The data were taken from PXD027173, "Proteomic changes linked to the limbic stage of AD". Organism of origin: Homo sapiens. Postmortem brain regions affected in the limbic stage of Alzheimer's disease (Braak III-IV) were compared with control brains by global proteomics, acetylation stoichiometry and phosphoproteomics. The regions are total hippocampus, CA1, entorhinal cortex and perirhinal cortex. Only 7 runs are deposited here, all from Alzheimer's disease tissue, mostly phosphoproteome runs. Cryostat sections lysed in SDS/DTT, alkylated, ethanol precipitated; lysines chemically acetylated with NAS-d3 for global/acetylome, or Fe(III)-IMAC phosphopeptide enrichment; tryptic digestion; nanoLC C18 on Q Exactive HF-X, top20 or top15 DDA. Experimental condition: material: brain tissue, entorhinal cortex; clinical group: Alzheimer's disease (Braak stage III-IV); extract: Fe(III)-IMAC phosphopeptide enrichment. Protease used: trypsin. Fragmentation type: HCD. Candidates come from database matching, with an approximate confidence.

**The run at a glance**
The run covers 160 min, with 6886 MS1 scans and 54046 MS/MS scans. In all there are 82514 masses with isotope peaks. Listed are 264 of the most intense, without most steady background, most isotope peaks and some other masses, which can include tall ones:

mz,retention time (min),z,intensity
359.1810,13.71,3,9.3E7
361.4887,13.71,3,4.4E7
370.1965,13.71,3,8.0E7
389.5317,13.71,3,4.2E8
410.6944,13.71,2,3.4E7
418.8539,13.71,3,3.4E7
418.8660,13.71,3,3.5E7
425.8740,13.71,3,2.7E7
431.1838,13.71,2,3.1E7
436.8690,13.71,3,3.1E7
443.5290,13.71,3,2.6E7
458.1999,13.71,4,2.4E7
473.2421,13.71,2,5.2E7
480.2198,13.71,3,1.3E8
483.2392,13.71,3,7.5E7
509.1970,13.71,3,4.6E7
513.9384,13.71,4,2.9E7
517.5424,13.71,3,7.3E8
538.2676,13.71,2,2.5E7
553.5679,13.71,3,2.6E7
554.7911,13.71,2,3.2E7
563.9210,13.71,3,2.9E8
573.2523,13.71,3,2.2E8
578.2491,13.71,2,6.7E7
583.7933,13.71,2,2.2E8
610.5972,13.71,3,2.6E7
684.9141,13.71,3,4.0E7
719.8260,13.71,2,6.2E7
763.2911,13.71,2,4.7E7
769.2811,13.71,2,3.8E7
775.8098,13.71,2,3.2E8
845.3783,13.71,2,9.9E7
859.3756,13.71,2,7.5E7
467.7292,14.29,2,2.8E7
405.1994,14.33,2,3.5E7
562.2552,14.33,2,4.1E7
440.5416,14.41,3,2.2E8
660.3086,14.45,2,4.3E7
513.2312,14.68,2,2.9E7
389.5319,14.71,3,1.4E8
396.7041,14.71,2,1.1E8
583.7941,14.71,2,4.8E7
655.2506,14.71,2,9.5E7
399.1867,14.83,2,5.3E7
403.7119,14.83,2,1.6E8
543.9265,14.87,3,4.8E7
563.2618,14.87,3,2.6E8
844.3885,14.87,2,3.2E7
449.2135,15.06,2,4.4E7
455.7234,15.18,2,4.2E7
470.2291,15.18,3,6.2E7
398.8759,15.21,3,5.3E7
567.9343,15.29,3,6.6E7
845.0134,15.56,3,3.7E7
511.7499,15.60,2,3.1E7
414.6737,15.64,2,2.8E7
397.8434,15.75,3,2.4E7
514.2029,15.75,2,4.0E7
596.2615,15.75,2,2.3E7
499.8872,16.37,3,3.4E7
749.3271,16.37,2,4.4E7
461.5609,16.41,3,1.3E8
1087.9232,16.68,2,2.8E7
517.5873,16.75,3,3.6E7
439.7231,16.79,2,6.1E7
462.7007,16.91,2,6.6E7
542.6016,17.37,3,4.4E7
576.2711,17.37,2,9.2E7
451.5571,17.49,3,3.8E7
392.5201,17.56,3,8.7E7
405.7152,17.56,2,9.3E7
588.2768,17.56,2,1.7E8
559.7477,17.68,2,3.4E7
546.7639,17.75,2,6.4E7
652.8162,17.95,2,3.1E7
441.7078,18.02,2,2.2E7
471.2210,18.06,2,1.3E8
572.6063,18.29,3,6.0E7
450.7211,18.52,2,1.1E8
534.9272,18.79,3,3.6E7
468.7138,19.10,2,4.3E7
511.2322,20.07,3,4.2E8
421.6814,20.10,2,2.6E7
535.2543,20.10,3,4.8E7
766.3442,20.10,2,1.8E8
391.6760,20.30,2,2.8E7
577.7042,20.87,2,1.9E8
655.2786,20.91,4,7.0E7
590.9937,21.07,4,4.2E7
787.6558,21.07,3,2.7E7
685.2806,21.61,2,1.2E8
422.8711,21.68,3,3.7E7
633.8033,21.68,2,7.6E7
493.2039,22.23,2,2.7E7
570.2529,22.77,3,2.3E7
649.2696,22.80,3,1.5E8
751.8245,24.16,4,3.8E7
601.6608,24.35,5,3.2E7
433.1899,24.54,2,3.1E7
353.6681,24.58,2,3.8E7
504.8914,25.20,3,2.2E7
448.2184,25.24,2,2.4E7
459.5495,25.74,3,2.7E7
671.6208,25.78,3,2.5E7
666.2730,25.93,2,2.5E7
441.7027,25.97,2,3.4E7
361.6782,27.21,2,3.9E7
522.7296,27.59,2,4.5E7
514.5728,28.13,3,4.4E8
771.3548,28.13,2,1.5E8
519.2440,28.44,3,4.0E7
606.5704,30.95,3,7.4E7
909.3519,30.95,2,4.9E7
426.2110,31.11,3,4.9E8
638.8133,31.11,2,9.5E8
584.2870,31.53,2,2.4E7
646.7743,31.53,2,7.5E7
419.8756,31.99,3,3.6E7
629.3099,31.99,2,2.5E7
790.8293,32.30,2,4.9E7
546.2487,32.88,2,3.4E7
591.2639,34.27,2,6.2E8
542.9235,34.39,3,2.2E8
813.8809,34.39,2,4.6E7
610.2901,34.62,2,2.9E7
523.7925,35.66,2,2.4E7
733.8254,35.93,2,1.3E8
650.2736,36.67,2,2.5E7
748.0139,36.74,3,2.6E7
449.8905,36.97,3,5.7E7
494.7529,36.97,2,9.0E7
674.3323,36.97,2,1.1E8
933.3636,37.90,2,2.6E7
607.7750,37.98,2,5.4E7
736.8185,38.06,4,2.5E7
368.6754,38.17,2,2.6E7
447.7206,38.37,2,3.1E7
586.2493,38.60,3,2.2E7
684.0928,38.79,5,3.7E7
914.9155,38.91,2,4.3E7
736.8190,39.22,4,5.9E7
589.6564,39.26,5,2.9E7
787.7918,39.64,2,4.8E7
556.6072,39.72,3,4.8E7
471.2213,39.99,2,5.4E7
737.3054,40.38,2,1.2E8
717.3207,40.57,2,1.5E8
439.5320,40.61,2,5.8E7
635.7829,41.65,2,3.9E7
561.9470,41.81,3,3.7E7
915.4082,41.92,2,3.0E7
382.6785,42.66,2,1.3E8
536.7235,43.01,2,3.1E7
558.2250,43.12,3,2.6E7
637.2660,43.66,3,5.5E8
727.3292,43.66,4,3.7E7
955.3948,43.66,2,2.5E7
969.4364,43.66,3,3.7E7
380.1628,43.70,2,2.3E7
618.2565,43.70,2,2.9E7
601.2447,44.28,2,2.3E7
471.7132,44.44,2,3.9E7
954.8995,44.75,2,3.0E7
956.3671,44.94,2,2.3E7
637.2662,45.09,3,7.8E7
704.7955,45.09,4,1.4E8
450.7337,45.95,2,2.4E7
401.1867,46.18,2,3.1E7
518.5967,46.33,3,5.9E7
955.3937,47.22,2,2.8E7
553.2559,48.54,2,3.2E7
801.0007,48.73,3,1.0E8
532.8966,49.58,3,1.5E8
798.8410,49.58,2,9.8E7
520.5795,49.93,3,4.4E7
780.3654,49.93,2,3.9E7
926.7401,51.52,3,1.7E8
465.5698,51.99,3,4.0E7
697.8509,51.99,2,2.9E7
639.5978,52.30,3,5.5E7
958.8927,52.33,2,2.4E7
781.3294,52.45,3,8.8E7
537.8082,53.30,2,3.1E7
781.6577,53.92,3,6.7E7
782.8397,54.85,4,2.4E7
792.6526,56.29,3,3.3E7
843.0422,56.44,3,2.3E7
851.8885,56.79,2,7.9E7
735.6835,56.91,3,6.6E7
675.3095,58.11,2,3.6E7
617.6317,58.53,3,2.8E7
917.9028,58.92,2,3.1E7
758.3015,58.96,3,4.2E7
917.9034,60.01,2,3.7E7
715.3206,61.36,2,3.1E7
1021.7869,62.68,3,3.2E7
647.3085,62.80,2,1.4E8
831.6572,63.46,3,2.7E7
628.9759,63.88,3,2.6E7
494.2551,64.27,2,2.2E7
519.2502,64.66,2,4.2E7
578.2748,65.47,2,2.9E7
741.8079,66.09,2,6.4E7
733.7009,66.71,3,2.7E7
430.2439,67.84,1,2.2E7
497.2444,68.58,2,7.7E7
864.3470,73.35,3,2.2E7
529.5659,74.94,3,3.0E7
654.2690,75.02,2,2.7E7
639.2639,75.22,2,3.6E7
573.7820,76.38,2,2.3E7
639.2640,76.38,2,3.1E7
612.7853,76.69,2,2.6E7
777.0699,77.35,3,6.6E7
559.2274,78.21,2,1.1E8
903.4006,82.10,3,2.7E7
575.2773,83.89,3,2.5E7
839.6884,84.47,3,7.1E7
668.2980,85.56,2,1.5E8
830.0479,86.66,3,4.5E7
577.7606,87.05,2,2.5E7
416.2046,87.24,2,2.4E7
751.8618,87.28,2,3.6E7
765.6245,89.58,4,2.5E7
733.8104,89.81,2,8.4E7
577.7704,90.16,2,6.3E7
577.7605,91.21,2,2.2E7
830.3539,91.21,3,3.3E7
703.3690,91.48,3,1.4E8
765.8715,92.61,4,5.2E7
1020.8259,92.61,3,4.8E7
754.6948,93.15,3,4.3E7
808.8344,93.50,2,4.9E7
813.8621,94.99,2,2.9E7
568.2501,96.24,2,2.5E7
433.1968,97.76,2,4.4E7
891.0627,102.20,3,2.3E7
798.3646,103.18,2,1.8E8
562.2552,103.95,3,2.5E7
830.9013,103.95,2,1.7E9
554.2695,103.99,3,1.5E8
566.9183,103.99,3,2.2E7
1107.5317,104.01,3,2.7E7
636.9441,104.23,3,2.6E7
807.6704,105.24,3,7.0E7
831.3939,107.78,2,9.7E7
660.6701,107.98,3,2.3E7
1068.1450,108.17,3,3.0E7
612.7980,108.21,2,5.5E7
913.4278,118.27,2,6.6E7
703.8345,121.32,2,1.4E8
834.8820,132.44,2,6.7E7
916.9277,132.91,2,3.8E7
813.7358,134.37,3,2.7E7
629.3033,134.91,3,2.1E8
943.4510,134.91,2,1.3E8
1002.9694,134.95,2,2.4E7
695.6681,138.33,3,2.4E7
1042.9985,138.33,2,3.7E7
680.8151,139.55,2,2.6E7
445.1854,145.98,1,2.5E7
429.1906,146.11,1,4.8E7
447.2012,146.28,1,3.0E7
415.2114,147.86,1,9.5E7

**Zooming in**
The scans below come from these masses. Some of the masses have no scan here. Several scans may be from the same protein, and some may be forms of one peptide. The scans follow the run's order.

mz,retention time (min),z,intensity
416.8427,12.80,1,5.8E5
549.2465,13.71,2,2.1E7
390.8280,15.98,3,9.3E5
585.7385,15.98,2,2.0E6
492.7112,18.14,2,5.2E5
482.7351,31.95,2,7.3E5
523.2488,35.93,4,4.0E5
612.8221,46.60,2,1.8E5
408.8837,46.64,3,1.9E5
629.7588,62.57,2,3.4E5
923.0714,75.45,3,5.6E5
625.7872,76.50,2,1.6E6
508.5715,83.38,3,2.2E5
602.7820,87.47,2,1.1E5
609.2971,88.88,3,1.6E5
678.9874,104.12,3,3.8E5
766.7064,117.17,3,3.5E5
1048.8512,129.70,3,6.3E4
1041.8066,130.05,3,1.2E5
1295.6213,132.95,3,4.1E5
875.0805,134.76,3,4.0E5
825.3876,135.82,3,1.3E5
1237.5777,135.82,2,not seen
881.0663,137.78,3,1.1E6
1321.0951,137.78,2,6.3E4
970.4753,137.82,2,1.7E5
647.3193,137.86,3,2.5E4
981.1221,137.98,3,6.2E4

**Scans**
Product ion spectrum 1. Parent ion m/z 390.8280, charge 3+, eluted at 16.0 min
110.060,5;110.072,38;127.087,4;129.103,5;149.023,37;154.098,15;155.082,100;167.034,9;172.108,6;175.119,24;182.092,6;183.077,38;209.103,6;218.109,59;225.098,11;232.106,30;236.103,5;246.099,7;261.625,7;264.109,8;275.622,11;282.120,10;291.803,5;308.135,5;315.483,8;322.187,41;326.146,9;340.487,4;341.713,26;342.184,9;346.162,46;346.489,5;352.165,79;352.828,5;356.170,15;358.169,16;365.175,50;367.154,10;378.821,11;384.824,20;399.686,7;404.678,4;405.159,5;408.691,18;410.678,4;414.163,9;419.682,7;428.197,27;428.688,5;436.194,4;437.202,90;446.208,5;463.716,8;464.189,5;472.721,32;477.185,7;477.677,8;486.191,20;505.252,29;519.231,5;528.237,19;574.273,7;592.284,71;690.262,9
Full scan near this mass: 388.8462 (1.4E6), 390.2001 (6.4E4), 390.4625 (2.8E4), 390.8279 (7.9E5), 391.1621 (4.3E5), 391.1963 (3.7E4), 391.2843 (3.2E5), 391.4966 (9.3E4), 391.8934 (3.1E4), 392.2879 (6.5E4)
Explained peaks: immonium H at 110.072, a2+ at 172.108, y1+ at 175.119, b2-H2O+ at 182.092, b2-NH3+ at 183.077, int(SH) at 225.098, b5-H2O++ at 232.106, int(GSH-H2O) at 264.109, b6-H2O++ at 275.622, int(GSH) at 282.120, y2+ at 322.187, b4-H2O+ at 326.146, prec-H3PO4+++ at 358.169, y6-H3PO4++ at 365.175, prec-H2O+++ at 384.824, y6-H2O++ at 405.159, y7-H3PO4++ at 408.691, y6++ at 414.163, y8-H3PO4++ at 437.202, b5-NH3+ at 464.189, y9-H3PO4++ at 472.721, y8-H2O++ at 477.185, y8-NH3++ at 477.677, y8++ at 486.191, y4-H3PO4+ at 505.252, y5-H3PO4+ at 592.284, y5+ at 690.262
Best candidate: QAGSHSNS[+79.9663]FR
Chance of being right: 0.90
Alternative assignments: QAGSHS[+79.9663]NSFR (0.05)

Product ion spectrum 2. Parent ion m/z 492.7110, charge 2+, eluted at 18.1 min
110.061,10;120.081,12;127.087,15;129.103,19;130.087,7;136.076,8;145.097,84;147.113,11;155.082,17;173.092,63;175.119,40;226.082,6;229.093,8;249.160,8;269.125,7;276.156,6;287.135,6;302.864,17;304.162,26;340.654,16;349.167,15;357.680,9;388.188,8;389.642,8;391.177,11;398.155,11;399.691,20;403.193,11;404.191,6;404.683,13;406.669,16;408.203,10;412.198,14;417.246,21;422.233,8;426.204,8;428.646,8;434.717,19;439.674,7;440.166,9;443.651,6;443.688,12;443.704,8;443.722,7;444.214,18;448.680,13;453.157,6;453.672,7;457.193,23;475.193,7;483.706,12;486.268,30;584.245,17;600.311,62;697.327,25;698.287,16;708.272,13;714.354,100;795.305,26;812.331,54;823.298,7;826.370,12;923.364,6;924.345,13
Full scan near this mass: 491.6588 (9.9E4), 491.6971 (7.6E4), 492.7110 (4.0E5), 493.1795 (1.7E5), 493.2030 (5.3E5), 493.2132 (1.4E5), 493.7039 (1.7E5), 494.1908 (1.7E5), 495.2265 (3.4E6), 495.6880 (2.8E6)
Explained peaks: a2+ at 145.097, b2-H2O+ at 155.082, b2+ at 173.092, y1+ at 175.119, int(NN) at 229.093, b3-H2O+ at 269.125, b3+ at 287.135, y2+ at 304.162, y6-H3PO4++ at 357.680, y6-NH3++ at 398.155, y6++ at 406.669, y7-H3PO4++ at 408.203, y3+ at 417.246, prec-H3PO4++ at 443.722, y7-NH3++ at 448.680, y7++ at 457.193, prec-H2O++ at 483.706, y4-H3PO4+ at 486.268, y4+ at 584.245, y5-H3PO4+ at 600.311, y5+ at 698.287, y6-H3PO4+ at 714.354, y6-NH3+ at 795.305, y6+ at 812.331
Best candidate: ATNNS[+79.9663]LER
Chance of being right: 0.99

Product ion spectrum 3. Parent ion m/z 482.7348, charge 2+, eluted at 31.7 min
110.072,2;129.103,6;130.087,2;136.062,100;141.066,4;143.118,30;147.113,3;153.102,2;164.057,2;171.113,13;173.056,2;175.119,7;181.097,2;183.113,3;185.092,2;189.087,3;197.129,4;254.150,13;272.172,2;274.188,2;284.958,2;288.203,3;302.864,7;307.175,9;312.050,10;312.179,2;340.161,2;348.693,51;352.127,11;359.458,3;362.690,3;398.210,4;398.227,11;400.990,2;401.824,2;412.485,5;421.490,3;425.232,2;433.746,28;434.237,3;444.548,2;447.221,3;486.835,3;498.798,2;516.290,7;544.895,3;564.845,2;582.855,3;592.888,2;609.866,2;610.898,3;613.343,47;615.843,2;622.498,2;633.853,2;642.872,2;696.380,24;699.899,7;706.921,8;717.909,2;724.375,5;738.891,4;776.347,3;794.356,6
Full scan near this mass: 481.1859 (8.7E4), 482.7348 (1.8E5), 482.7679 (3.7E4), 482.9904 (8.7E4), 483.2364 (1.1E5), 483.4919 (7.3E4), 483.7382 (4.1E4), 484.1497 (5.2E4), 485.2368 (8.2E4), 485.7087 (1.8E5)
Explained peaks: a2+ at 143.118, b2-H2O+ at 153.102, b2+ at 171.113, y1+ at 175.119, b3-H3PO4+ at 254.150, y2+ at 274.188, y5++ at 307.175, int(PNQ) at 340.161, y6-H3PO4++ at 348.693, b3+ at 352.127, y7-H3PO4++ at 398.227, prec-H3PO4++ at 433.746, y4+ at 516.290, y5+ at 613.343, y6-H3PO4+ at 696.380, y6-H2O+ at 776.347, y6+ at 794.356
Best candidate: AVT[+79.9663]PNQVR
Chance of being right: 0.99

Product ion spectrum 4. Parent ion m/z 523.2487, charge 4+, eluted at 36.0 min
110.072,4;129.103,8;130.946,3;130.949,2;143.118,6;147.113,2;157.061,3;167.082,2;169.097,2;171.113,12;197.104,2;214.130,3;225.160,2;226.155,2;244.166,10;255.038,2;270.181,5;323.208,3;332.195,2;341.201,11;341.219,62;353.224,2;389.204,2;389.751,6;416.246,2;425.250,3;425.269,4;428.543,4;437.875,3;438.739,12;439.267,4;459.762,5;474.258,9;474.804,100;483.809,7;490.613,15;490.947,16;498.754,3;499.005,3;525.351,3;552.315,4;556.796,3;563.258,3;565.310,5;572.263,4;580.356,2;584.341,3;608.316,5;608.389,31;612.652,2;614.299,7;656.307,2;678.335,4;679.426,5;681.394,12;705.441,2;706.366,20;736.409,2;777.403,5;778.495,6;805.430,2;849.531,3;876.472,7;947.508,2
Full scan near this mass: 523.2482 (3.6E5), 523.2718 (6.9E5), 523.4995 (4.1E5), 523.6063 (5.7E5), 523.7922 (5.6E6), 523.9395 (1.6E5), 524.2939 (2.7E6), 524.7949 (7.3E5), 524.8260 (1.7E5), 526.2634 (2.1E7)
Explained peaks: immonium H at 110.072, y1-H2O+ at 129.103, y1+ at 147.113, b2-H3PO4+ at 157.061, y2-H2O+ at 226.155, y2+ at 244.166, b2+ at 255.038, y6-H2O++ at 332.195, y6++ at 341.201, y8++ at 425.250, prec-H3PO4++++ at 498.754, prec-H3PO4++++ M+1 at 499.005, b11-H3PO4++ at 572.263, y5+ at 584.341, y17+++ at 612.652, b13-H3PO4++ at 656.307, y6+ at 681.394, y15++ at 805.430
Best candidate: SS[+79.9663]PESASHQLHPAPPDKPK
Chance of being right: 0.65
Alternative assignments: S[+79.9663]SPESASHQLHPAPPDKPK (0.25)

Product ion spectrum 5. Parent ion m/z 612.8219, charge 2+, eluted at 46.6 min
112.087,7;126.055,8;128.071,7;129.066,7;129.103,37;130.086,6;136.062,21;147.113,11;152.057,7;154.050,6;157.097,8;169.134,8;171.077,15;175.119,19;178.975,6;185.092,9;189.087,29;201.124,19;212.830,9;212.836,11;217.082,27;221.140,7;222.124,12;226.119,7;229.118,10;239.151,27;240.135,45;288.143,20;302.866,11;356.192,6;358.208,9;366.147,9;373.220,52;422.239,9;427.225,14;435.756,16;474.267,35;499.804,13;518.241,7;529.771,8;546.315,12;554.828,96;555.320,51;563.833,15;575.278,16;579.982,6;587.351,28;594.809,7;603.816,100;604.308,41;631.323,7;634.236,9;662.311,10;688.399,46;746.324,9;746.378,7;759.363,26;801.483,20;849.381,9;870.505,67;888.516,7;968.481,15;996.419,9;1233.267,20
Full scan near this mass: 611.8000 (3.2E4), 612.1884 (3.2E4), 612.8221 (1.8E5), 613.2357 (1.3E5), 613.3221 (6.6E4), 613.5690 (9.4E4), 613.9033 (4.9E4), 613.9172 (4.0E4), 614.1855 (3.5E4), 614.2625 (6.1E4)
Explained peaks: immonium R-NH3 at 112.087, y1+ at 175.119, b2-H2O+ at 239.151, b2-NH3+ at 240.135, y3-NH3+ at 356.192, y3+ at 373.220, y8-H3PO4++ at 435.756, y4+ at 474.267, y9-H3PO4++ at 499.804, prec-H3PO4++ at 563.833, y5+ at 587.351, prec-H2O++ at 603.816, prec-NH3++ at 604.308, y6+ at 688.399, y7+ at 801.483, y8-H3PO4+ at 870.505, y8+ at 968.481
Best candidate: QKS[+79.9663]LTLTPTR
Chance of being right: 0.99

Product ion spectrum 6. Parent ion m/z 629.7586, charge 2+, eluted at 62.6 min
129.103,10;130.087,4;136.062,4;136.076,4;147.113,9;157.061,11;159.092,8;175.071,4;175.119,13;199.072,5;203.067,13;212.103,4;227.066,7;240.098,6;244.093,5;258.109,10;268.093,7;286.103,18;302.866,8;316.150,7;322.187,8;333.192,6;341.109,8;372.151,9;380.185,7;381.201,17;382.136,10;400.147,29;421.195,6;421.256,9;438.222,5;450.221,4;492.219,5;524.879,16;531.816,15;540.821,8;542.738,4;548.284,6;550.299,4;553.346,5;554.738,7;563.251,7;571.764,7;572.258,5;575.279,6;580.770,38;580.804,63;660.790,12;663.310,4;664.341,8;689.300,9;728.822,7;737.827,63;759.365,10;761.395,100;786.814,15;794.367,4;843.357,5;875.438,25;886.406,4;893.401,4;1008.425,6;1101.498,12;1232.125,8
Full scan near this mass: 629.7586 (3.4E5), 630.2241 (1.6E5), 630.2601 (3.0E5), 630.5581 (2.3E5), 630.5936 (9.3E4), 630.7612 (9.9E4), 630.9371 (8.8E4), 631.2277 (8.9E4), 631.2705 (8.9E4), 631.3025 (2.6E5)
Explained peaks: b2-H3PO4+ at 157.061, y1+ at 175.119, b3-H3PO4+ at 286.103, y2+ at 322.187, y6++ at 381.201, b4-H3PO4+ at 400.147, y3+ at 421.256, y7++ at 438.222, y4+ at 550.299, prec-H3PO4++ at 580.770, y5+ at 664.341, y6+ at 761.395, y7+ at 875.438
Best candidate: SS[+79.9663]ENPNEVFR
Chance of being right: 0.55
Alternative assignments: S[+79.9663]SENPNEVFR (0.40)

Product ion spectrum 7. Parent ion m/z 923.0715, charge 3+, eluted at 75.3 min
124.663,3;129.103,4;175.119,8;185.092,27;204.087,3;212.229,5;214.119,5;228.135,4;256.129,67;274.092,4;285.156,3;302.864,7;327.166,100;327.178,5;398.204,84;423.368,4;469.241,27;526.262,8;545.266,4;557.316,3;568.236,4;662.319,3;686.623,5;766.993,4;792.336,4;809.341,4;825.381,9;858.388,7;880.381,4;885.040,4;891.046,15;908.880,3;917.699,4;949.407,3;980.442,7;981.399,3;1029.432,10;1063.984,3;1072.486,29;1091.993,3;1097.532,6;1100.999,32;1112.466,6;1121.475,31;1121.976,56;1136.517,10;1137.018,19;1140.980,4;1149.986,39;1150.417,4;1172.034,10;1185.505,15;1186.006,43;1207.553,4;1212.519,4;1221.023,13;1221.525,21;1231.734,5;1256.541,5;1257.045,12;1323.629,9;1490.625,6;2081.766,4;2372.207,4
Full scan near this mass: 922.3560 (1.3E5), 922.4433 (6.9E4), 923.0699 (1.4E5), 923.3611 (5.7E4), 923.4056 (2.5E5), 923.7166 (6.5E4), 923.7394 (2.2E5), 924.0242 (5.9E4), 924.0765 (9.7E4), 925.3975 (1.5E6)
Explained peaks: y1+ at 175.119, b2+ at 185.092, int(AAA) at 214.119, a3+ at 228.135, b3+ at 256.129, int(AAAA) at 285.156, b4+ at 327.166, b5+ at 398.204, b6+ at 469.241, b7+ at 526.262, y4+ at 557.316, y12++ at 662.319, y17++ at 908.880, y20-H3PO4++ at 980.442, y20++ at 1029.432, y22-H3PO4++ at 1072.486, y10+ at 1097.532, y23-H3PO4++ at 1100.999, y22-H2O++ at 1112.466, y22++ at 1121.475, y22++ M+1 at 1121.976, y24-H3PO4++ at 1136.517, y24-H3PO4++ M+1 at 1137.018, y23-H2O++ at 1140.980, y23++ at 1149.986, y25-H3PO4++ at 1172.034, y24++ at 1185.505, y24++ M+1 at 1186.006, y26-H3PO4++ at 1207.553, y25-NH3++ at 1212.519, y25++ at 1221.023, y25++ M+1 at 1221.525, y26++ at 1256.541, y26++ M+1 at 1257.045, y12+ at 1323.629, y13+ at 1490.625
Best candidate: [+42.0106]-AAAAAAGPSPGSGPGDS[+79.9663]PEGPEGEAPERR
Chance of being right: 0.99

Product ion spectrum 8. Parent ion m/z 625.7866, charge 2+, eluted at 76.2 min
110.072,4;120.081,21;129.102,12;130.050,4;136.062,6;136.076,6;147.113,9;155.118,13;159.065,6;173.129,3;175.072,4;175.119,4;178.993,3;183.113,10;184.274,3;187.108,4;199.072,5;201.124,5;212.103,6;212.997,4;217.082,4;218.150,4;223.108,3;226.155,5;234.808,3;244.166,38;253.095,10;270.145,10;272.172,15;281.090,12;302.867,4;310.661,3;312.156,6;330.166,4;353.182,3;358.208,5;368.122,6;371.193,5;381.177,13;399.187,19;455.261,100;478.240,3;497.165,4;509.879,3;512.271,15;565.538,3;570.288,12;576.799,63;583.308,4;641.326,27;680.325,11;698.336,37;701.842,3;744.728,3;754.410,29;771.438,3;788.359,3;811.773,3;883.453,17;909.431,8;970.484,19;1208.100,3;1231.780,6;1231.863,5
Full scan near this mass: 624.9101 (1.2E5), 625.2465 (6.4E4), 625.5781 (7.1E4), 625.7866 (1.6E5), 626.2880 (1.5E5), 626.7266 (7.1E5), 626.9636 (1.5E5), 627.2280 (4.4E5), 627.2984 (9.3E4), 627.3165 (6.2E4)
Explained peaks: y1-H2O+ at 129.102, y1+ at 147.113, int(LS-CO) at 173.129, b2-H3PO4+ at 183.113, int(SE-H2O) at 199.072, int(LS) at 201.124, int(PN) at 212.103, int(SE) at 217.082, y2-H2O+ at 226.155, y2+ at 244.166, a2+ at 253.095, b3-H3PO4+ at 270.145, b2+ at 281.090, int(LSE-H2O) at 312.156, int(LSE) at 330.166, y3+ at 358.208, b3+ at 368.122, b4-H3PO4+ at 399.187, y4+ at 455.261, b4+ at 497.165, b5-H3PO4+ at 512.271, y5+ at 570.288, prec-H3PO4++ at 576.799, b6-H3PO4+ at 583.308, y6+ at 641.326, b7-H3PO4+ at 698.336, y7+ at 754.410, y8+ at 883.453, b9-H3PO4+ at 909.431, y9+ at 970.484
Best candidate: S[+79.9663]LSELADPNPK
Chance of being right: 0.99

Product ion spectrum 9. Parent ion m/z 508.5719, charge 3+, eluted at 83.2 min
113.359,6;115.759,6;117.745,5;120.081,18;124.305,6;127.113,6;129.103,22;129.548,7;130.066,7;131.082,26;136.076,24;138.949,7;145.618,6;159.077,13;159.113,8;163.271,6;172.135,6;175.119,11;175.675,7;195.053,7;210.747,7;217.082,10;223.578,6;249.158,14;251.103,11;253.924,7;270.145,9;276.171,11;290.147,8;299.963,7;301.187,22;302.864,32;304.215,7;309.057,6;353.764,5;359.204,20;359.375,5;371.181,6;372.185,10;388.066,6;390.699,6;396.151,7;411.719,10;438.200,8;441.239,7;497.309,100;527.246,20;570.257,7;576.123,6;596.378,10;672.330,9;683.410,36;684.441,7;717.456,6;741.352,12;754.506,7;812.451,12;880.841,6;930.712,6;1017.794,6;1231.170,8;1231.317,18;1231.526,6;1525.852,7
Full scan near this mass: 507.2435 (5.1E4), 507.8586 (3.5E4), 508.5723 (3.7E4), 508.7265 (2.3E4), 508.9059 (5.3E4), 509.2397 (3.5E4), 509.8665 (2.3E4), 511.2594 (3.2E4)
Explained peaks: y1-H2O+ at 129.103, a2+ at 131.082, b2+ at 159.077, y5++ at 249.158, y3+ at 301.187, y9-H2O++ at 441.239, y5+ at 497.309, b6-H3PO4+ at 527.246, y6+ at 596.378, y7+ at 683.410, y8+ at 812.451
Best candidate: SAADS[+79.9663]ISESVPVGPK
Chance of being right: 0.55
Alternative assignments: SAADSIS[+79.9663]ESVPVGPK (0.40)

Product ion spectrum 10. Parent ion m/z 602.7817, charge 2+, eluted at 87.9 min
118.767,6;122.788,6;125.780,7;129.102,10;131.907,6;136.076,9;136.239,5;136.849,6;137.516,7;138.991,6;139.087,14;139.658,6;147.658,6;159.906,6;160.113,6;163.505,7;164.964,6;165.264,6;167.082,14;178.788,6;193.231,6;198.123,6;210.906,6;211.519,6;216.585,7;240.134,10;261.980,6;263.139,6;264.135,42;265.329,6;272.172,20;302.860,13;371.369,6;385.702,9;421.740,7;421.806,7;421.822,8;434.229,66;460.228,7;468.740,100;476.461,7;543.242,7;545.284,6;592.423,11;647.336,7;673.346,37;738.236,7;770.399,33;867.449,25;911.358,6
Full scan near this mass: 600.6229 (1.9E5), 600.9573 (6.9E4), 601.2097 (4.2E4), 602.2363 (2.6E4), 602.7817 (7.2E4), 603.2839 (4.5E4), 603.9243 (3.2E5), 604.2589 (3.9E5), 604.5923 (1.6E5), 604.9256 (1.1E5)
Explained peaks: b3-H3PO4+ at 240.134, y2+ at 272.172, y6++ at 385.702, y7++ at 434.229, y8-H3PO4++ at 468.740, y4+ at 545.284, y5+ at 673.346, y6+ at 770.399, y7+ at 867.449
Best candidate: GLS[+79.9663]PPQC[+57.0215]LPR
Chance of being right: 0.99

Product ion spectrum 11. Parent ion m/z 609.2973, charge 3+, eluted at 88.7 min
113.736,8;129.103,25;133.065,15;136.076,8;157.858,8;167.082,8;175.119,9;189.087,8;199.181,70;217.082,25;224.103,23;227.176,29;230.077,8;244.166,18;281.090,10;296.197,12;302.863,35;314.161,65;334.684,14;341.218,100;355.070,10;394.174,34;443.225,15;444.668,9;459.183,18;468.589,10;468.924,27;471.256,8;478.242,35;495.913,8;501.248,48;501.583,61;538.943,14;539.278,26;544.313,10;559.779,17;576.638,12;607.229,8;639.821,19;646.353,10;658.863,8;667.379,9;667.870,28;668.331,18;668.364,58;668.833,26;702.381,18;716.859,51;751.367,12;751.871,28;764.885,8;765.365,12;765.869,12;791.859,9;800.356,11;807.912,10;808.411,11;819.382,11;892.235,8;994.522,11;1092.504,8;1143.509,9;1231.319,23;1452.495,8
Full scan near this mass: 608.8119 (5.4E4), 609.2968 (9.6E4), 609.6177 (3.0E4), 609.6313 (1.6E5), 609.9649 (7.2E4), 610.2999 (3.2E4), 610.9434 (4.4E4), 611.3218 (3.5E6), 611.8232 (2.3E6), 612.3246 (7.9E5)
Explained peaks: y1-H2O+ at 129.103, a2+ at 199.181, b2+ at 227.176, y2+ at 244.166, b3-H3PO4+ at 296.197, y6++ at 334.684, y3+ at 341.218, b3+ at 394.174, int(PGTSK) at 471.256, y13+++ at 478.242, prec-H3PO4+++ at 576.638, y11++ at 639.821, y13-H3PO4++ at 667.870, y12++ at 668.331, y6+ at 668.364, y12++ M+1 at 668.833, y13++ at 716.859, y14-H3PO4++ at 751.367, b14++ at 791.859, y14++ at 800.356, y15-H3PO4++ at 807.912, y15-H3PO4++ M+1 at 808.411
Best candidate: LLS[+79.9663]PGTSKIT[+79.9663]PTEPPK
Chance of being right: 0.70
Alternative assignments: LLS[+79.9663]PGTS[+79.9663]KITPTEPPK (0.15); LLS[+79.9663]PGT[+79.9663]SKITPTEPPK (0.10)

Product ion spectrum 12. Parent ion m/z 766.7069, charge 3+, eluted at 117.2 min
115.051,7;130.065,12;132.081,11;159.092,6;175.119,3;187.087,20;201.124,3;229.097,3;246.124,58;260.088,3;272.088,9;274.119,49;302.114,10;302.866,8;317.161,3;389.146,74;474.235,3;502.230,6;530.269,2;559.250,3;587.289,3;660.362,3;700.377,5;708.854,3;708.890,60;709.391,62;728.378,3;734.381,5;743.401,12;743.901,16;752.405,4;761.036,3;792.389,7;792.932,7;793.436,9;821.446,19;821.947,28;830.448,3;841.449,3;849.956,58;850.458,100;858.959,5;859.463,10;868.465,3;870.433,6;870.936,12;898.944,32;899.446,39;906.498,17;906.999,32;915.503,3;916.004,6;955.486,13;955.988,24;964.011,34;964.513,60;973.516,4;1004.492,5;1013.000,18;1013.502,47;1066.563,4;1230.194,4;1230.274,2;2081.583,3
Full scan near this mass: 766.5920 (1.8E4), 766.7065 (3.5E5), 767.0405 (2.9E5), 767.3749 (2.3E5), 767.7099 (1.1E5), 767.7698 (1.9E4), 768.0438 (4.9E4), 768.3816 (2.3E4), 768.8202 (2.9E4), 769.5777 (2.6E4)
Explained peaks: int(GG) at 115.051, immonium W at 159.092, y1+ at 175.119, a2+ at 246.124, b2+ at 274.119, int(WD) at 302.114, b3+ at 389.146, a4+ at 474.235, b4+ at 502.230, y5+ at 530.269, b5+ at 559.250, y6+ at 587.289, y13++ at 660.362, y7+ at 700.377, y14++ at 708.890, y14++ M+1 at 709.391, y15-H3PO4++ at 743.401, y15-H3PO4++ M+1 at 743.901, prec-NH3+++ at 761.036, y15++ at 792.389, y16-H3PO4++ at 792.932, y16-H3PO4++ M+1 at 793.436, y17-H3PO4++ at 821.446, y17-H3PO4++ M+1 at 821.947, y18-H3PO4++ at 849.956, y9-H2O+ at 850.458, y9+ at 868.465, y17++ at 870.433, y17++ M+1 at 870.936, y18++ at 898.944, y18++ M+1 at 899.446, y19-H3PO4++ at 906.498, y19-H3PO4++ M+1 at 906.999, y19++ at 955.486, y19++ M+1 at 955.988, y20-H3PO4++ at 964.011, y20-H3PO4++ M+1 at 964.513, y20-NH3++ at 1004.492, y20++ at 1013.000, b21-H3PO4++ at 1013.502, y11+ at 1066.563
Best candidate: SWDLGGVS[+79.9663]PPRPTPALGPGSNR
Chance of being right: 0.99

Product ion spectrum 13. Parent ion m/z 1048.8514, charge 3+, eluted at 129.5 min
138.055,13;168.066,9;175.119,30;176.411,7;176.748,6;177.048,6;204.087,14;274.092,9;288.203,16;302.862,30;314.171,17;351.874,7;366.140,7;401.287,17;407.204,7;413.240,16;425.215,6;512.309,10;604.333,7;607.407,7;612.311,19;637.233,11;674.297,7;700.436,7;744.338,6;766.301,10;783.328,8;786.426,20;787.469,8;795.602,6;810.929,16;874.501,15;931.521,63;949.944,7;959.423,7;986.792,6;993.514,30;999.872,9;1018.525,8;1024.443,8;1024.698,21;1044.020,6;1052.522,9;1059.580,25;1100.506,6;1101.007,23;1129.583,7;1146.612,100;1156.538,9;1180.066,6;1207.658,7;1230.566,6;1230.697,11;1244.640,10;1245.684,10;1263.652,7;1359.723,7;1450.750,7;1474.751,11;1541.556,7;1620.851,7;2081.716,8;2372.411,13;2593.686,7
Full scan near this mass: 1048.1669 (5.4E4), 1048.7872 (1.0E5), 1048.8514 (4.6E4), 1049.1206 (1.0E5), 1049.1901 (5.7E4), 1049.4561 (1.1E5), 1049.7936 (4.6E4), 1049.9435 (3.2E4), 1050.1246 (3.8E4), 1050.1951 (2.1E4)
Explained peaks: y1+ at 175.119, b12++ at 604.333, y6+ at 612.311, b8+ at 786.426, b17++ at 810.929, y10+ at 993.514, b12+ at 1207.658, b15+ at 1450.750, b17+ at 1620.851
Best candidate: NLVHGPPAPPQVGADGLYSS[+79.9663]LPNGLGGPPER via the M+1 peak
Chance of being right: 0.25
Alternative assignments: NLVHGPPAPPQVGADGLY[+79.9663]SSLPNGLGGPPER via the M+1 peak (0.25); NLVHGPPAPPQVGADGLYS[+79.9663]SLPNGLGGPPER via the M+1 peak (0.05)

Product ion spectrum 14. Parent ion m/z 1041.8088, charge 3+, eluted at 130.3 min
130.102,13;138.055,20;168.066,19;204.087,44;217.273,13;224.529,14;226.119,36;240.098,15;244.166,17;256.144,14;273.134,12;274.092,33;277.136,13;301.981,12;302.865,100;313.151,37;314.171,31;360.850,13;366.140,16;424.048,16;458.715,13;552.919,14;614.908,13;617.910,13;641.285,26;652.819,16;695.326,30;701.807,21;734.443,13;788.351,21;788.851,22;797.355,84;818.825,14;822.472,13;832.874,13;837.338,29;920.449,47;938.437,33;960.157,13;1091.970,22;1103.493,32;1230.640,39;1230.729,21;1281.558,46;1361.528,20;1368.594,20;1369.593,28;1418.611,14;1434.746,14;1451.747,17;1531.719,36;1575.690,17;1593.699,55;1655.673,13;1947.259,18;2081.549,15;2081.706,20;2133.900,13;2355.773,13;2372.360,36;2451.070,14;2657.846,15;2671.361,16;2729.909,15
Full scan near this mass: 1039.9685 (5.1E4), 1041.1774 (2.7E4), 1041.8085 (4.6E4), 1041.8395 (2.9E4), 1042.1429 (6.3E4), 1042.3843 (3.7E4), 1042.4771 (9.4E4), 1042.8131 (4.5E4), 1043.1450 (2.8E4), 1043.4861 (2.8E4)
Explained peaks: nothing assigned
Best candidate: unidentified

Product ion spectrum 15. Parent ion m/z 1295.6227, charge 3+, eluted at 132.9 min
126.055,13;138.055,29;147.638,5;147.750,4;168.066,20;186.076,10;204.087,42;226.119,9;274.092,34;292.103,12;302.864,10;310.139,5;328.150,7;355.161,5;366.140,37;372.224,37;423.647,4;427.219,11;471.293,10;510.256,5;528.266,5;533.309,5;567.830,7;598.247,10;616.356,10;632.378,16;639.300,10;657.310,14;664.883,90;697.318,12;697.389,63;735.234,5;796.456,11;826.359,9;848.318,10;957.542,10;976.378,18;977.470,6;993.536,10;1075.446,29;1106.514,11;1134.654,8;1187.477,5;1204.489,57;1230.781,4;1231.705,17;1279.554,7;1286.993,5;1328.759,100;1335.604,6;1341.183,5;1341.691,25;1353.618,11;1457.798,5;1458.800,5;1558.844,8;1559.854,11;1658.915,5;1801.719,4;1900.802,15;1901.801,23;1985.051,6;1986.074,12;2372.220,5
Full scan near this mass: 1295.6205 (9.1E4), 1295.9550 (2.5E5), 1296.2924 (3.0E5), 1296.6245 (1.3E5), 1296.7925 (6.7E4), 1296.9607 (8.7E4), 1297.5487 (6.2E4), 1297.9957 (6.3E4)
Explained peaks: int(PQ) at 226.119, int(PTE-H2O) at 310.139, int(PTE) at 328.150, int(EPGA) at 355.161, y3+ at 372.224, int(VPTE) at 427.219, y4+ at 471.293, int(PTEVT) at 528.266, int(PPPQI) at 533.309, y10++ at 567.830, int(PGAEQD) at 598.247, y11++ at 616.356, int(PPPQIV) at 632.378, int(PTEVTE) at 657.310, y12++ at 664.883, y6+ at 697.389, b6+ at 735.234, y7+ at 796.456, b7+ at 848.318, b8+ at 976.378, b9-H3PO4+ at 977.470, b9+ at 1075.446, b10-H3PO4+ at 1106.514, y10+ at 1134.654, b10+ at 1204.489, y11+ at 1231.705, y12+ at 1328.759, y25++ at 1341.183, y13+ at 1457.798, y13+ M+1 at 1458.800, y14+ at 1558.844, y14+ M+1 at 1559.854, b16+ at 1801.719, b17+ at 1900.802, b17+ M+1 at 1901.801, y18+ at 1985.051
Best candidate: S[+79.9663]HSLDDLQVEPGAEQDVPTEVTEPPPQIVPEVPQK
Chance of being right: 0.75
Alternative assignments: SHS[+79.9663]LDDLQVEPGAEQDVPTEVTEPPPQIVPEVPQK (0.15)

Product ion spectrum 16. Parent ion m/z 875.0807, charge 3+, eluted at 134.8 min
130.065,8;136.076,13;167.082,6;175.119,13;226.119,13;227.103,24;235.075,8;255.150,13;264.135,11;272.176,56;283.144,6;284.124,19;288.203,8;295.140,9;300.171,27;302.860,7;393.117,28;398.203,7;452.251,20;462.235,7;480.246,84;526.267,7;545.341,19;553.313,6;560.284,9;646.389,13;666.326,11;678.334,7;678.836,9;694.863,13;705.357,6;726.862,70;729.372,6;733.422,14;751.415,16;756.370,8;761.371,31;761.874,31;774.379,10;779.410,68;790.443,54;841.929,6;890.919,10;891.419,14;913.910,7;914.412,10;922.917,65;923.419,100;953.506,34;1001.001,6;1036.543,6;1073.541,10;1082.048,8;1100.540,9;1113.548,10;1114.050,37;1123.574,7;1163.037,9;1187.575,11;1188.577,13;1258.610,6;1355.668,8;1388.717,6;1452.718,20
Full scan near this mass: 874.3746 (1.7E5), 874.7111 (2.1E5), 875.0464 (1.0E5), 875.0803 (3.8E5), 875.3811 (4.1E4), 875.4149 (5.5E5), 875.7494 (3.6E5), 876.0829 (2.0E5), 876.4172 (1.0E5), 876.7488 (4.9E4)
Explained peaks: immonium Y at 136.076, y1+ at 175.119, int(PQ) at 226.119, int(PE) at 227.103, int(SM[+15.9949]) at 235.075, a2+ at 272.176, int(PEG) at 284.124, y2+ at 288.203, b2+ at 300.171, int(PQS[+79.9663]) at 393.117, int(PEGPV) at 480.246, b4+ at 526.267, y5+ at 545.341, y6+ at 646.389, y13++ at 678.334, y13++ M+1 at 678.836, y14-CH4SO++ at 694.863, y14++ at 726.862, y7+ at 733.422, a7+ at 751.415, y15-H3PO4++ at 761.371, y15-H3PO4++ M+1 at 761.874, b7+ at 779.410, y8+ at 790.443, y17-CH4SO++ at 890.919, y17-CH4SO++ M+1 at 891.419, y17-H2O++ at 913.910, y17-NH3++ at 914.412, y17++ at 922.917, y17++ M+1 at 923.419, y9+ at 953.506, y10-CH4SO+ at 1036.543, b10-H3PO4+ at 1073.541, y10+ at 1100.540, y22-H3PO4++ at 1113.548, y11-CH4SO+ at 1123.574, y11+ at 1187.575, y11+ M+1 at 1188.577, y12+ at 1258.610, y13+ at 1355.668, y14-CH4SO+ at 1388.717, y14+ at 1452.718
Best candidate: WLPEGPVPQS[+79.9663]PPASM[+15.9949]YGSTGSLLR
Chance of being right: 0.99

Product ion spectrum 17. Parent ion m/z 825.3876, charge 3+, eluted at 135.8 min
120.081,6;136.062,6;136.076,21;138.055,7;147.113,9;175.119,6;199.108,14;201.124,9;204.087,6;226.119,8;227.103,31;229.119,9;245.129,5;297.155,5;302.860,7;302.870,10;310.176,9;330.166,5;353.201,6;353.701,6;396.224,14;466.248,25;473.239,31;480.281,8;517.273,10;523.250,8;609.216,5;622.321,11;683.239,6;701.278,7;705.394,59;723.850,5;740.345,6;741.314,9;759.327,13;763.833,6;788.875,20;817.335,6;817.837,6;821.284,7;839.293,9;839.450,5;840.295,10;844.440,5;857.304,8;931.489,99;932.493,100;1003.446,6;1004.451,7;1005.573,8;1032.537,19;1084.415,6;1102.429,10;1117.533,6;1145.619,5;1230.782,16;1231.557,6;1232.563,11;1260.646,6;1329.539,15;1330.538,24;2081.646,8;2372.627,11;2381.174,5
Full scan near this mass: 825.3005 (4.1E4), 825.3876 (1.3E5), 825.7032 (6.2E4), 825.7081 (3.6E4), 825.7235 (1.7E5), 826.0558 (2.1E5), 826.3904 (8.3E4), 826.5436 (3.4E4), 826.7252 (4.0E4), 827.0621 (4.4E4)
Explained peaks: immonium F at 120.081, immonium Y at 136.076, y1+ at 147.113, int(TP) at 199.108, b2+ at 201.124, int(PGA) at 226.119, int(PE) at 227.103, int(LD) at 229.119, int(PF) at 245.129, b4-H2O+ at 297.155, y2+ at 310.176, int(DLT) at 330.166, y7++ at 353.201, int(PGAAV) at 396.224, y9++ at 466.248, int(PFLD) at 473.239, y4+ at 480.281, int(PEPGAA) at 523.250, b8+ at 683.239, y7+ at 705.394, b10-H3PO4+ at 759.327, b10-H2O+ at 839.293, y16-NH3++ at 844.440, b10+ at 857.304, y9+ at 931.489, y9+ M+1 at 932.493, b12-H3PO4+ at 1003.446, b12-H3PO4+ M+1 at 1004.451, y10+ at 1032.537, y11+ at 1145.619, b14-H3PO4+ at 1231.557, y12+ at 1260.646, b14+ at 1329.539, b14+ M+1 at 1330.538
Best candidate: ISGGS[+79.9663]GSGSSPFLDLTPEPGAAVYK
Chance of being right: 0.40
Alternative assignments: ISGGSGS[+79.9663]GSSPFLDLTPEPGAAVYK (0.30); IS[+79.9663]GGSGSGSSPFLDLTPEPGAAVYK (0.15); ISGGSGSGSS[+79.9663]PFLDLTPEPGAAVYK (0.10)

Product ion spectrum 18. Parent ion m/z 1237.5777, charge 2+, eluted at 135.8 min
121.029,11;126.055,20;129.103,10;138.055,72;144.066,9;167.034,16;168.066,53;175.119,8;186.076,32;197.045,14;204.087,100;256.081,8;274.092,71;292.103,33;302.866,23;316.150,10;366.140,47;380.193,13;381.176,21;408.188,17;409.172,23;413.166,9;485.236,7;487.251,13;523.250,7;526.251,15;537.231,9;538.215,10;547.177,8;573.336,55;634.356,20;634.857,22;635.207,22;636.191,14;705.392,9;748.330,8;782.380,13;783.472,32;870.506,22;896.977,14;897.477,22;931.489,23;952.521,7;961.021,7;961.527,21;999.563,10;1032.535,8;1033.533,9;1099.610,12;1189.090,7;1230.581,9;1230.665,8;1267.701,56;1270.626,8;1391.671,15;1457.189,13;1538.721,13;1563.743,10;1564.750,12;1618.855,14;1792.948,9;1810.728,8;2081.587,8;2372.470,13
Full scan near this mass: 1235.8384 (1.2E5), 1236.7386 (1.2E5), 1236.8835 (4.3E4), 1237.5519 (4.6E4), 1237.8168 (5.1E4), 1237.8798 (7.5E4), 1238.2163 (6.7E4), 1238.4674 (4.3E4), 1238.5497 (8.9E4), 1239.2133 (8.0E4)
Explained peaks: y1-H2O+ at 129.103, y7+ at 705.392, y9+ at 931.489, y10+ at 1032.535, y10+ M+1 at 1033.533
Best candidate: ISGGSGSGSS[+79.9663]PFLDLTPEPGAAVYK
Chance of being right: 0.30
Alternative assignments: ISGGSGSGS[+79.9663]SPFLDLTPEPGAAVYK (0.10); ISGGSGSGSSPFLDLT[+79.9663]PEPGAAVYK (0.05)

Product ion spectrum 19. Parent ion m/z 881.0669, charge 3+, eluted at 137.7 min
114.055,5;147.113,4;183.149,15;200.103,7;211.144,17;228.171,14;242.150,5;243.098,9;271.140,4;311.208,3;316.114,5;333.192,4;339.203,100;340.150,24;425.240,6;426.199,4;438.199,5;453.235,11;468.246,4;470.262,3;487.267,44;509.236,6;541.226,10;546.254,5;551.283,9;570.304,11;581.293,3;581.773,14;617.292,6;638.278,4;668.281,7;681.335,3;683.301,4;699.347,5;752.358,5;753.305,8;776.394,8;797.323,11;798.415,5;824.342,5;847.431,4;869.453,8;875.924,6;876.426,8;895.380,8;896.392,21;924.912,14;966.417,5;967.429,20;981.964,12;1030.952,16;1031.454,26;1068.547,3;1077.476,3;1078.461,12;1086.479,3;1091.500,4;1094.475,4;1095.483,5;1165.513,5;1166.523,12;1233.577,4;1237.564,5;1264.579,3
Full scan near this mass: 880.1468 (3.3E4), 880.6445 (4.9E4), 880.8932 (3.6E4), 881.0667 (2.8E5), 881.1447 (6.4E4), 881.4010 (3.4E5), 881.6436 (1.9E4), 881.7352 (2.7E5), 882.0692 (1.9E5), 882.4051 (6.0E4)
Explained peaks: b1+ at 114.055, y1+ at 147.113, int(PL-CO) at 183.149, int(AQ) at 200.103, int(PL) at 211.144, int(LQ) at 242.150, b2+ at 243.098, int(AAQ) at 271.140, int(AED) at 316.114, y2+ at 333.192, int(PLQ) at 339.203, b3+ at 340.150, a4+ at 425.240, int(PGAAE) at 426.199, int(QPDP) at 438.199, b4+ at 453.235, int(EPLQ) at 468.246, y4+ at 487.267, int(PDPGAA) at 509.236, int(PGAAED) at 541.226, int(PLQPD) at 551.283, y5-H3PO4+ at 570.304, b5+ at 581.293, y5+ at 668.281, y6-H3PO4+ at 699.347, y6+ at 797.323, y7-H3PO4+ at 798.415, y8-H3PO4+ at 869.453, y18-H3PO4++ at 875.924, y18-H3PO4++ M+1 at 876.426, y7+ at 896.392, y18++ at 924.912, y8+ at 967.429, y20-H3PO4++ at 981.964, y20++ at 1030.952, y20++ M+1 at 1031.454, y10-H3PO4+ at 1068.547, y9-H2O+ at 1077.476, y9-NH3+ at 1078.461, y9+ at 1095.483, y10+ at 1166.523, y11+ at 1237.564, y24++ at 1264.579
Best candidate: [+42.0106]-AEPLQPDPGAAEDAAAQAVET[+79.9663]PGWK
Chance of being right: 0.99

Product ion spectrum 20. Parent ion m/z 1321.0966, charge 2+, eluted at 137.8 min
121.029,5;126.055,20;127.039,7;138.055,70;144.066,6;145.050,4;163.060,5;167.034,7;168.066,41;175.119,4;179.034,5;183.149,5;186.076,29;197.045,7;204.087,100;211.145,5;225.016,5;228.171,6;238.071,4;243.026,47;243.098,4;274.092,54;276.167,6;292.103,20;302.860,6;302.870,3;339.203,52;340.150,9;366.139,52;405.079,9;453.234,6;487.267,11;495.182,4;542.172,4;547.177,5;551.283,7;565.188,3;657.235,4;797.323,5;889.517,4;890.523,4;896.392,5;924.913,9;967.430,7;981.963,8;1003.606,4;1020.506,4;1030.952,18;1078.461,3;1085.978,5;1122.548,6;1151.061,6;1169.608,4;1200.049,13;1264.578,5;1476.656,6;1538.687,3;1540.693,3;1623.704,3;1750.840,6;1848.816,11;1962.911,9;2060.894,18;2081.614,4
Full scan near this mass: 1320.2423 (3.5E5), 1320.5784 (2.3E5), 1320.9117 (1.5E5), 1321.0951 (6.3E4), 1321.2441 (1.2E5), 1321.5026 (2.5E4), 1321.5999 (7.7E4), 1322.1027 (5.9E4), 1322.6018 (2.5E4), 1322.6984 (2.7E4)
Same neutral mass as scan 19, at another charge and at about the same time. Recurring here: that scan's b4+, y4+, y6+, y7+, y8+, y18++, y20++ and y24++.
Explained peaks: b2+ at 243.098, b3+ at 340.150, b4+ at 453.234, y4+ at 487.267, y6+ at 797.323, y7+ at 896.392, y18++ at 924.913, y8+ at 967.430, y20-H3PO4++ at 981.963, y20++ at 1030.952, y9-NH3+ at 1078.461, y21-H2O++ at 1085.978, y23-H3PO4++ at 1151.061, y23++ at 1200.049, y24++ at 1264.578, y15+ at 1623.704, y18-H3PO4+ at 1750.840, y18+ at 1848.816, y20-H3PO4+ at 1962.911, y20+ at 2060.894
Best candidate: [+42.0106]-AEPLQPDPGAAEDAAAQAVET[+79.9663]PGWK
Chance of being right: 0.90

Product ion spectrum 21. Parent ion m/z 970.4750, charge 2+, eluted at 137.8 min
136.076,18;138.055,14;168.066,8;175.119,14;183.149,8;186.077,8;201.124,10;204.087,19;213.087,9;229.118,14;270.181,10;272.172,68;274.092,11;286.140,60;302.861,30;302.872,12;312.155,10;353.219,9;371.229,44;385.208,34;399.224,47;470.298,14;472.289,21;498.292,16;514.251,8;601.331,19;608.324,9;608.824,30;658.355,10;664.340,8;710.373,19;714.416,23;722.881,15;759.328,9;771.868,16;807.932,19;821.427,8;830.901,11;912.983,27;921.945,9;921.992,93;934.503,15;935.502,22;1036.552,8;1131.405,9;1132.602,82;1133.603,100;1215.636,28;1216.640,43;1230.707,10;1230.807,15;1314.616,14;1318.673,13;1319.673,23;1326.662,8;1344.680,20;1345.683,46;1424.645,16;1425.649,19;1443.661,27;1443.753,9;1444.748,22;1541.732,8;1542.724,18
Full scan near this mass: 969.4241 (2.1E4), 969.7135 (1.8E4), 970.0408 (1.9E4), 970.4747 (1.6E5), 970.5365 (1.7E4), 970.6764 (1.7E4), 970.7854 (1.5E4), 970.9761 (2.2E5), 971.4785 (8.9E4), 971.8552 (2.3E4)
Explained peaks: immonium Y at 136.076, y1+ at 175.119, a2+ at 201.124, b2+ at 229.118, int(GLV) at 270.181, y2+ at 272.172, b3+ at 286.140, a4+ at 371.229, int(DGLV) at 385.208, b4+ at 399.224, a5+ at 470.298, y4+ at 472.289, b5+ at 498.292, y5+ at 601.331, y11-H3PO4++ at 608.324, b7-H3PO4+ at 710.373, y6+ at 714.416, y8+ at 934.503, y10+ at 1132.602, y10+ M+1 at 1133.603, y11-H3PO4+ at 1215.636, y12-H3PO4+ at 1344.680, y12-H2O+ at 1424.645, y12-H2O+ M+1 at 1425.649, y13-H3PO4+ at 1443.753, y13+ at 1541.732
Best candidate: LDGLVET[+79.9663]PTGYIESLPR
Chance of being right: 0.99

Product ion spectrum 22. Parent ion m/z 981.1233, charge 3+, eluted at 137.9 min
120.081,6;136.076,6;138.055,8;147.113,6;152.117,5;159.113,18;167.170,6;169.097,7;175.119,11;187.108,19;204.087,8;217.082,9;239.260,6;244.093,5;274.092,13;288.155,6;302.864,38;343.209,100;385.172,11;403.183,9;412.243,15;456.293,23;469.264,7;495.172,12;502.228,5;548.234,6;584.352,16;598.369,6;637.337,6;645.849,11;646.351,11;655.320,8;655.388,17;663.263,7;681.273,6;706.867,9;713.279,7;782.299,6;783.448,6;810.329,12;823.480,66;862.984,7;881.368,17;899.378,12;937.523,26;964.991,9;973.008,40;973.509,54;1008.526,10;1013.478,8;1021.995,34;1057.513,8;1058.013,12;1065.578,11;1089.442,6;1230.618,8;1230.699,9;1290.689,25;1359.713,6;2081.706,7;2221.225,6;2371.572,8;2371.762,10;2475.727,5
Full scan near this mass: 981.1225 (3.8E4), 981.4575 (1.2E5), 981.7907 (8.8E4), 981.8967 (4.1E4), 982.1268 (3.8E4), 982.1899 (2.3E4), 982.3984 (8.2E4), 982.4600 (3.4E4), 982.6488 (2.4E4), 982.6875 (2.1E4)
Explained peaks: immonium F at 120.081, immonium Y at 136.076, a2+ at 159.113, b2-H2O+ at 169.097, y1+ at 175.119, b2+ at 187.108, int(TD) at 217.082, b3+ at 288.155, y3+ at 343.209, b4-H2O+ at 385.172, b4+ at 403.183, y8++ at 412.243, y4+ at 456.293, y9++ at 469.264, int(TDYD) at 495.172, b5-H2O+ at 548.234, y5+ at 584.352, y12-NH3++ at 637.337, y12++ at 645.849, y12++ M+1 at 646.351, y6+ at 655.388, b6-H2O+ at 663.263, b6+ at 681.273, b7-H2O+ at 810.329, y8+ at 823.480, b8-H2O+ at 881.368, b8+ at 899.378, y9+ at 937.523, y18-H3PO4++ at 973.008, y18-H3PO4++ M+1 at 973.509, y19-H3PO4++ at 1008.526, y18-NH3++ at 1013.478, y18++ at 1021.995, y19++ at 1057.513, y19++ M+1 at 1058.013, y10+ at 1065.578, y12+ at 1290.689, y13-H3PO4+ at 1359.713
Best candidate: SVTDYDFAPFLNNS[+79.9663]PQQNPAAQIPAR
Chance of being right: 0.99

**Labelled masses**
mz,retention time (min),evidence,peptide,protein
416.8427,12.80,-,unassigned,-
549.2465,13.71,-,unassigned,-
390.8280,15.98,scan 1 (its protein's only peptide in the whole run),QAGSHSNS[+79.9663]FR (site uncertain),PTPRA (rests on one peptide)
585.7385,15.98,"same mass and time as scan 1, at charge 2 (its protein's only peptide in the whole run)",QAGSHSNS[+79.9663]FR (site uncertain),PTPRA (rests on one peptide)
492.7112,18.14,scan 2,ATNNS[+79.9663]LER,USP5
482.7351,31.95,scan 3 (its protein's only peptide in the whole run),AVT[+79.9663]PNQVR,MICAL1 (rests on one peptide)
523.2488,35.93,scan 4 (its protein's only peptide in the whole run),SS[+79.9663]PESASHQLHPAPPDKPK (site uncertain),LZTS1 (rests on one peptide)
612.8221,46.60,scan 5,QKS[+79.9663]LTLTPTR,CCDC88A
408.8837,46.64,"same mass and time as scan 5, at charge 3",QKS[+79.9663]LTLTPTR,CCDC88A
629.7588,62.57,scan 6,SS[+79.9663]ENPNEVFR (site uncertain),USP5
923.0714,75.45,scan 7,[+42.0106]-AAAAAAGPSPGSGPGDS[+79.9663]PEGPEGEAPERR,VPS51
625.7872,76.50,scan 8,S[+79.9663]LSELADPNPK,PSD
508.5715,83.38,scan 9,SAADS[+79.9663]ISESVPVGPK (site uncertain),USP5
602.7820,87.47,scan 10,GLS[+79.9663]PPQC[+57.0215]LPR,SASH1
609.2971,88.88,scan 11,LLS[+79.9663]PGTSKIT[+79.9663]PTEPPK (site uncertain),ITSN1
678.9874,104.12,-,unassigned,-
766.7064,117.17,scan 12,SWDLGGVS[+79.9663]PPRPTPALGPGSNR,PSD
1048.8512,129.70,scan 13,NLVHGPPAPPQVGADGLYSS[+79.9663]LPNGLGGPPER via the M+1 peak (only a guess),"PSD, if the peptide is right"
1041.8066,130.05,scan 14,unassigned,-
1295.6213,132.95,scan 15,S[+79.9663]HSLDDLQVEPGAEQDVPTEVTEPPPQIVPEVPQK (site uncertain),SASH1
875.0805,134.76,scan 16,WLPEGPVPQS[+79.9663]PPASM[+15.9949]YGSTGSLLR,PSD
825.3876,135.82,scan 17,ISGGS[+79.9663]GSGSSPFLDLTPEPGAAVYK (site uncertain),PSD
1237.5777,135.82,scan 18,ISGGSGSGSS[+79.9663]PFLDLTPEPGAAVYK (only a guess),"PSD, if the peptide is right"
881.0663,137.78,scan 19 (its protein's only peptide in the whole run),[+42.0106]-AEPLQPDPGAAEDAAAQAVET[+79.9663]PGWK,HEBP2 (rests on one peptide)
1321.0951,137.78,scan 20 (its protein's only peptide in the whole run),[+42.0106]-AEPLQPDPGAAEDAAAQAVET[+79.9663]PGWK,HEBP2 (rests on one peptide)
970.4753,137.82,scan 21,LDGLVET[+79.9663]PTGYIESLPR,NAP1L1
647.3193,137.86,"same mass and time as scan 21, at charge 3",LDGLVET[+79.9663]PTGYIESLPR,NAP1L1
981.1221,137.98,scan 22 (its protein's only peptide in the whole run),SVTDYDFAPFLNNS[+79.9663]PQQNPAAQIPAR,MYO6 (rests on one peptide)

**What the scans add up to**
- Scans 2, 6 and 9: 3 peptides of Ubiquitin carboxyl-terminal hydrolase 5 (USP5, P45974). These scans cover residues 453-462, 747-754 and 779-793 of its 858 residues.
- Scans 8, 12, 16 and 17: 4 peptides of PH and SEC7 domain-containing protein 1 (PSD, A5PKW4). These scans cover residues 25-48, 126-147, 720-730 and 735-759 of its 1024 residues. Scans 13 and 18 may belong here too.
- Scans 10 and 15: 2 peptides of SAM and SH3 domain-containing protein 1 (SASH1, O94885). These scans cover residues 837-871 and 921-930 of its 1247 residues.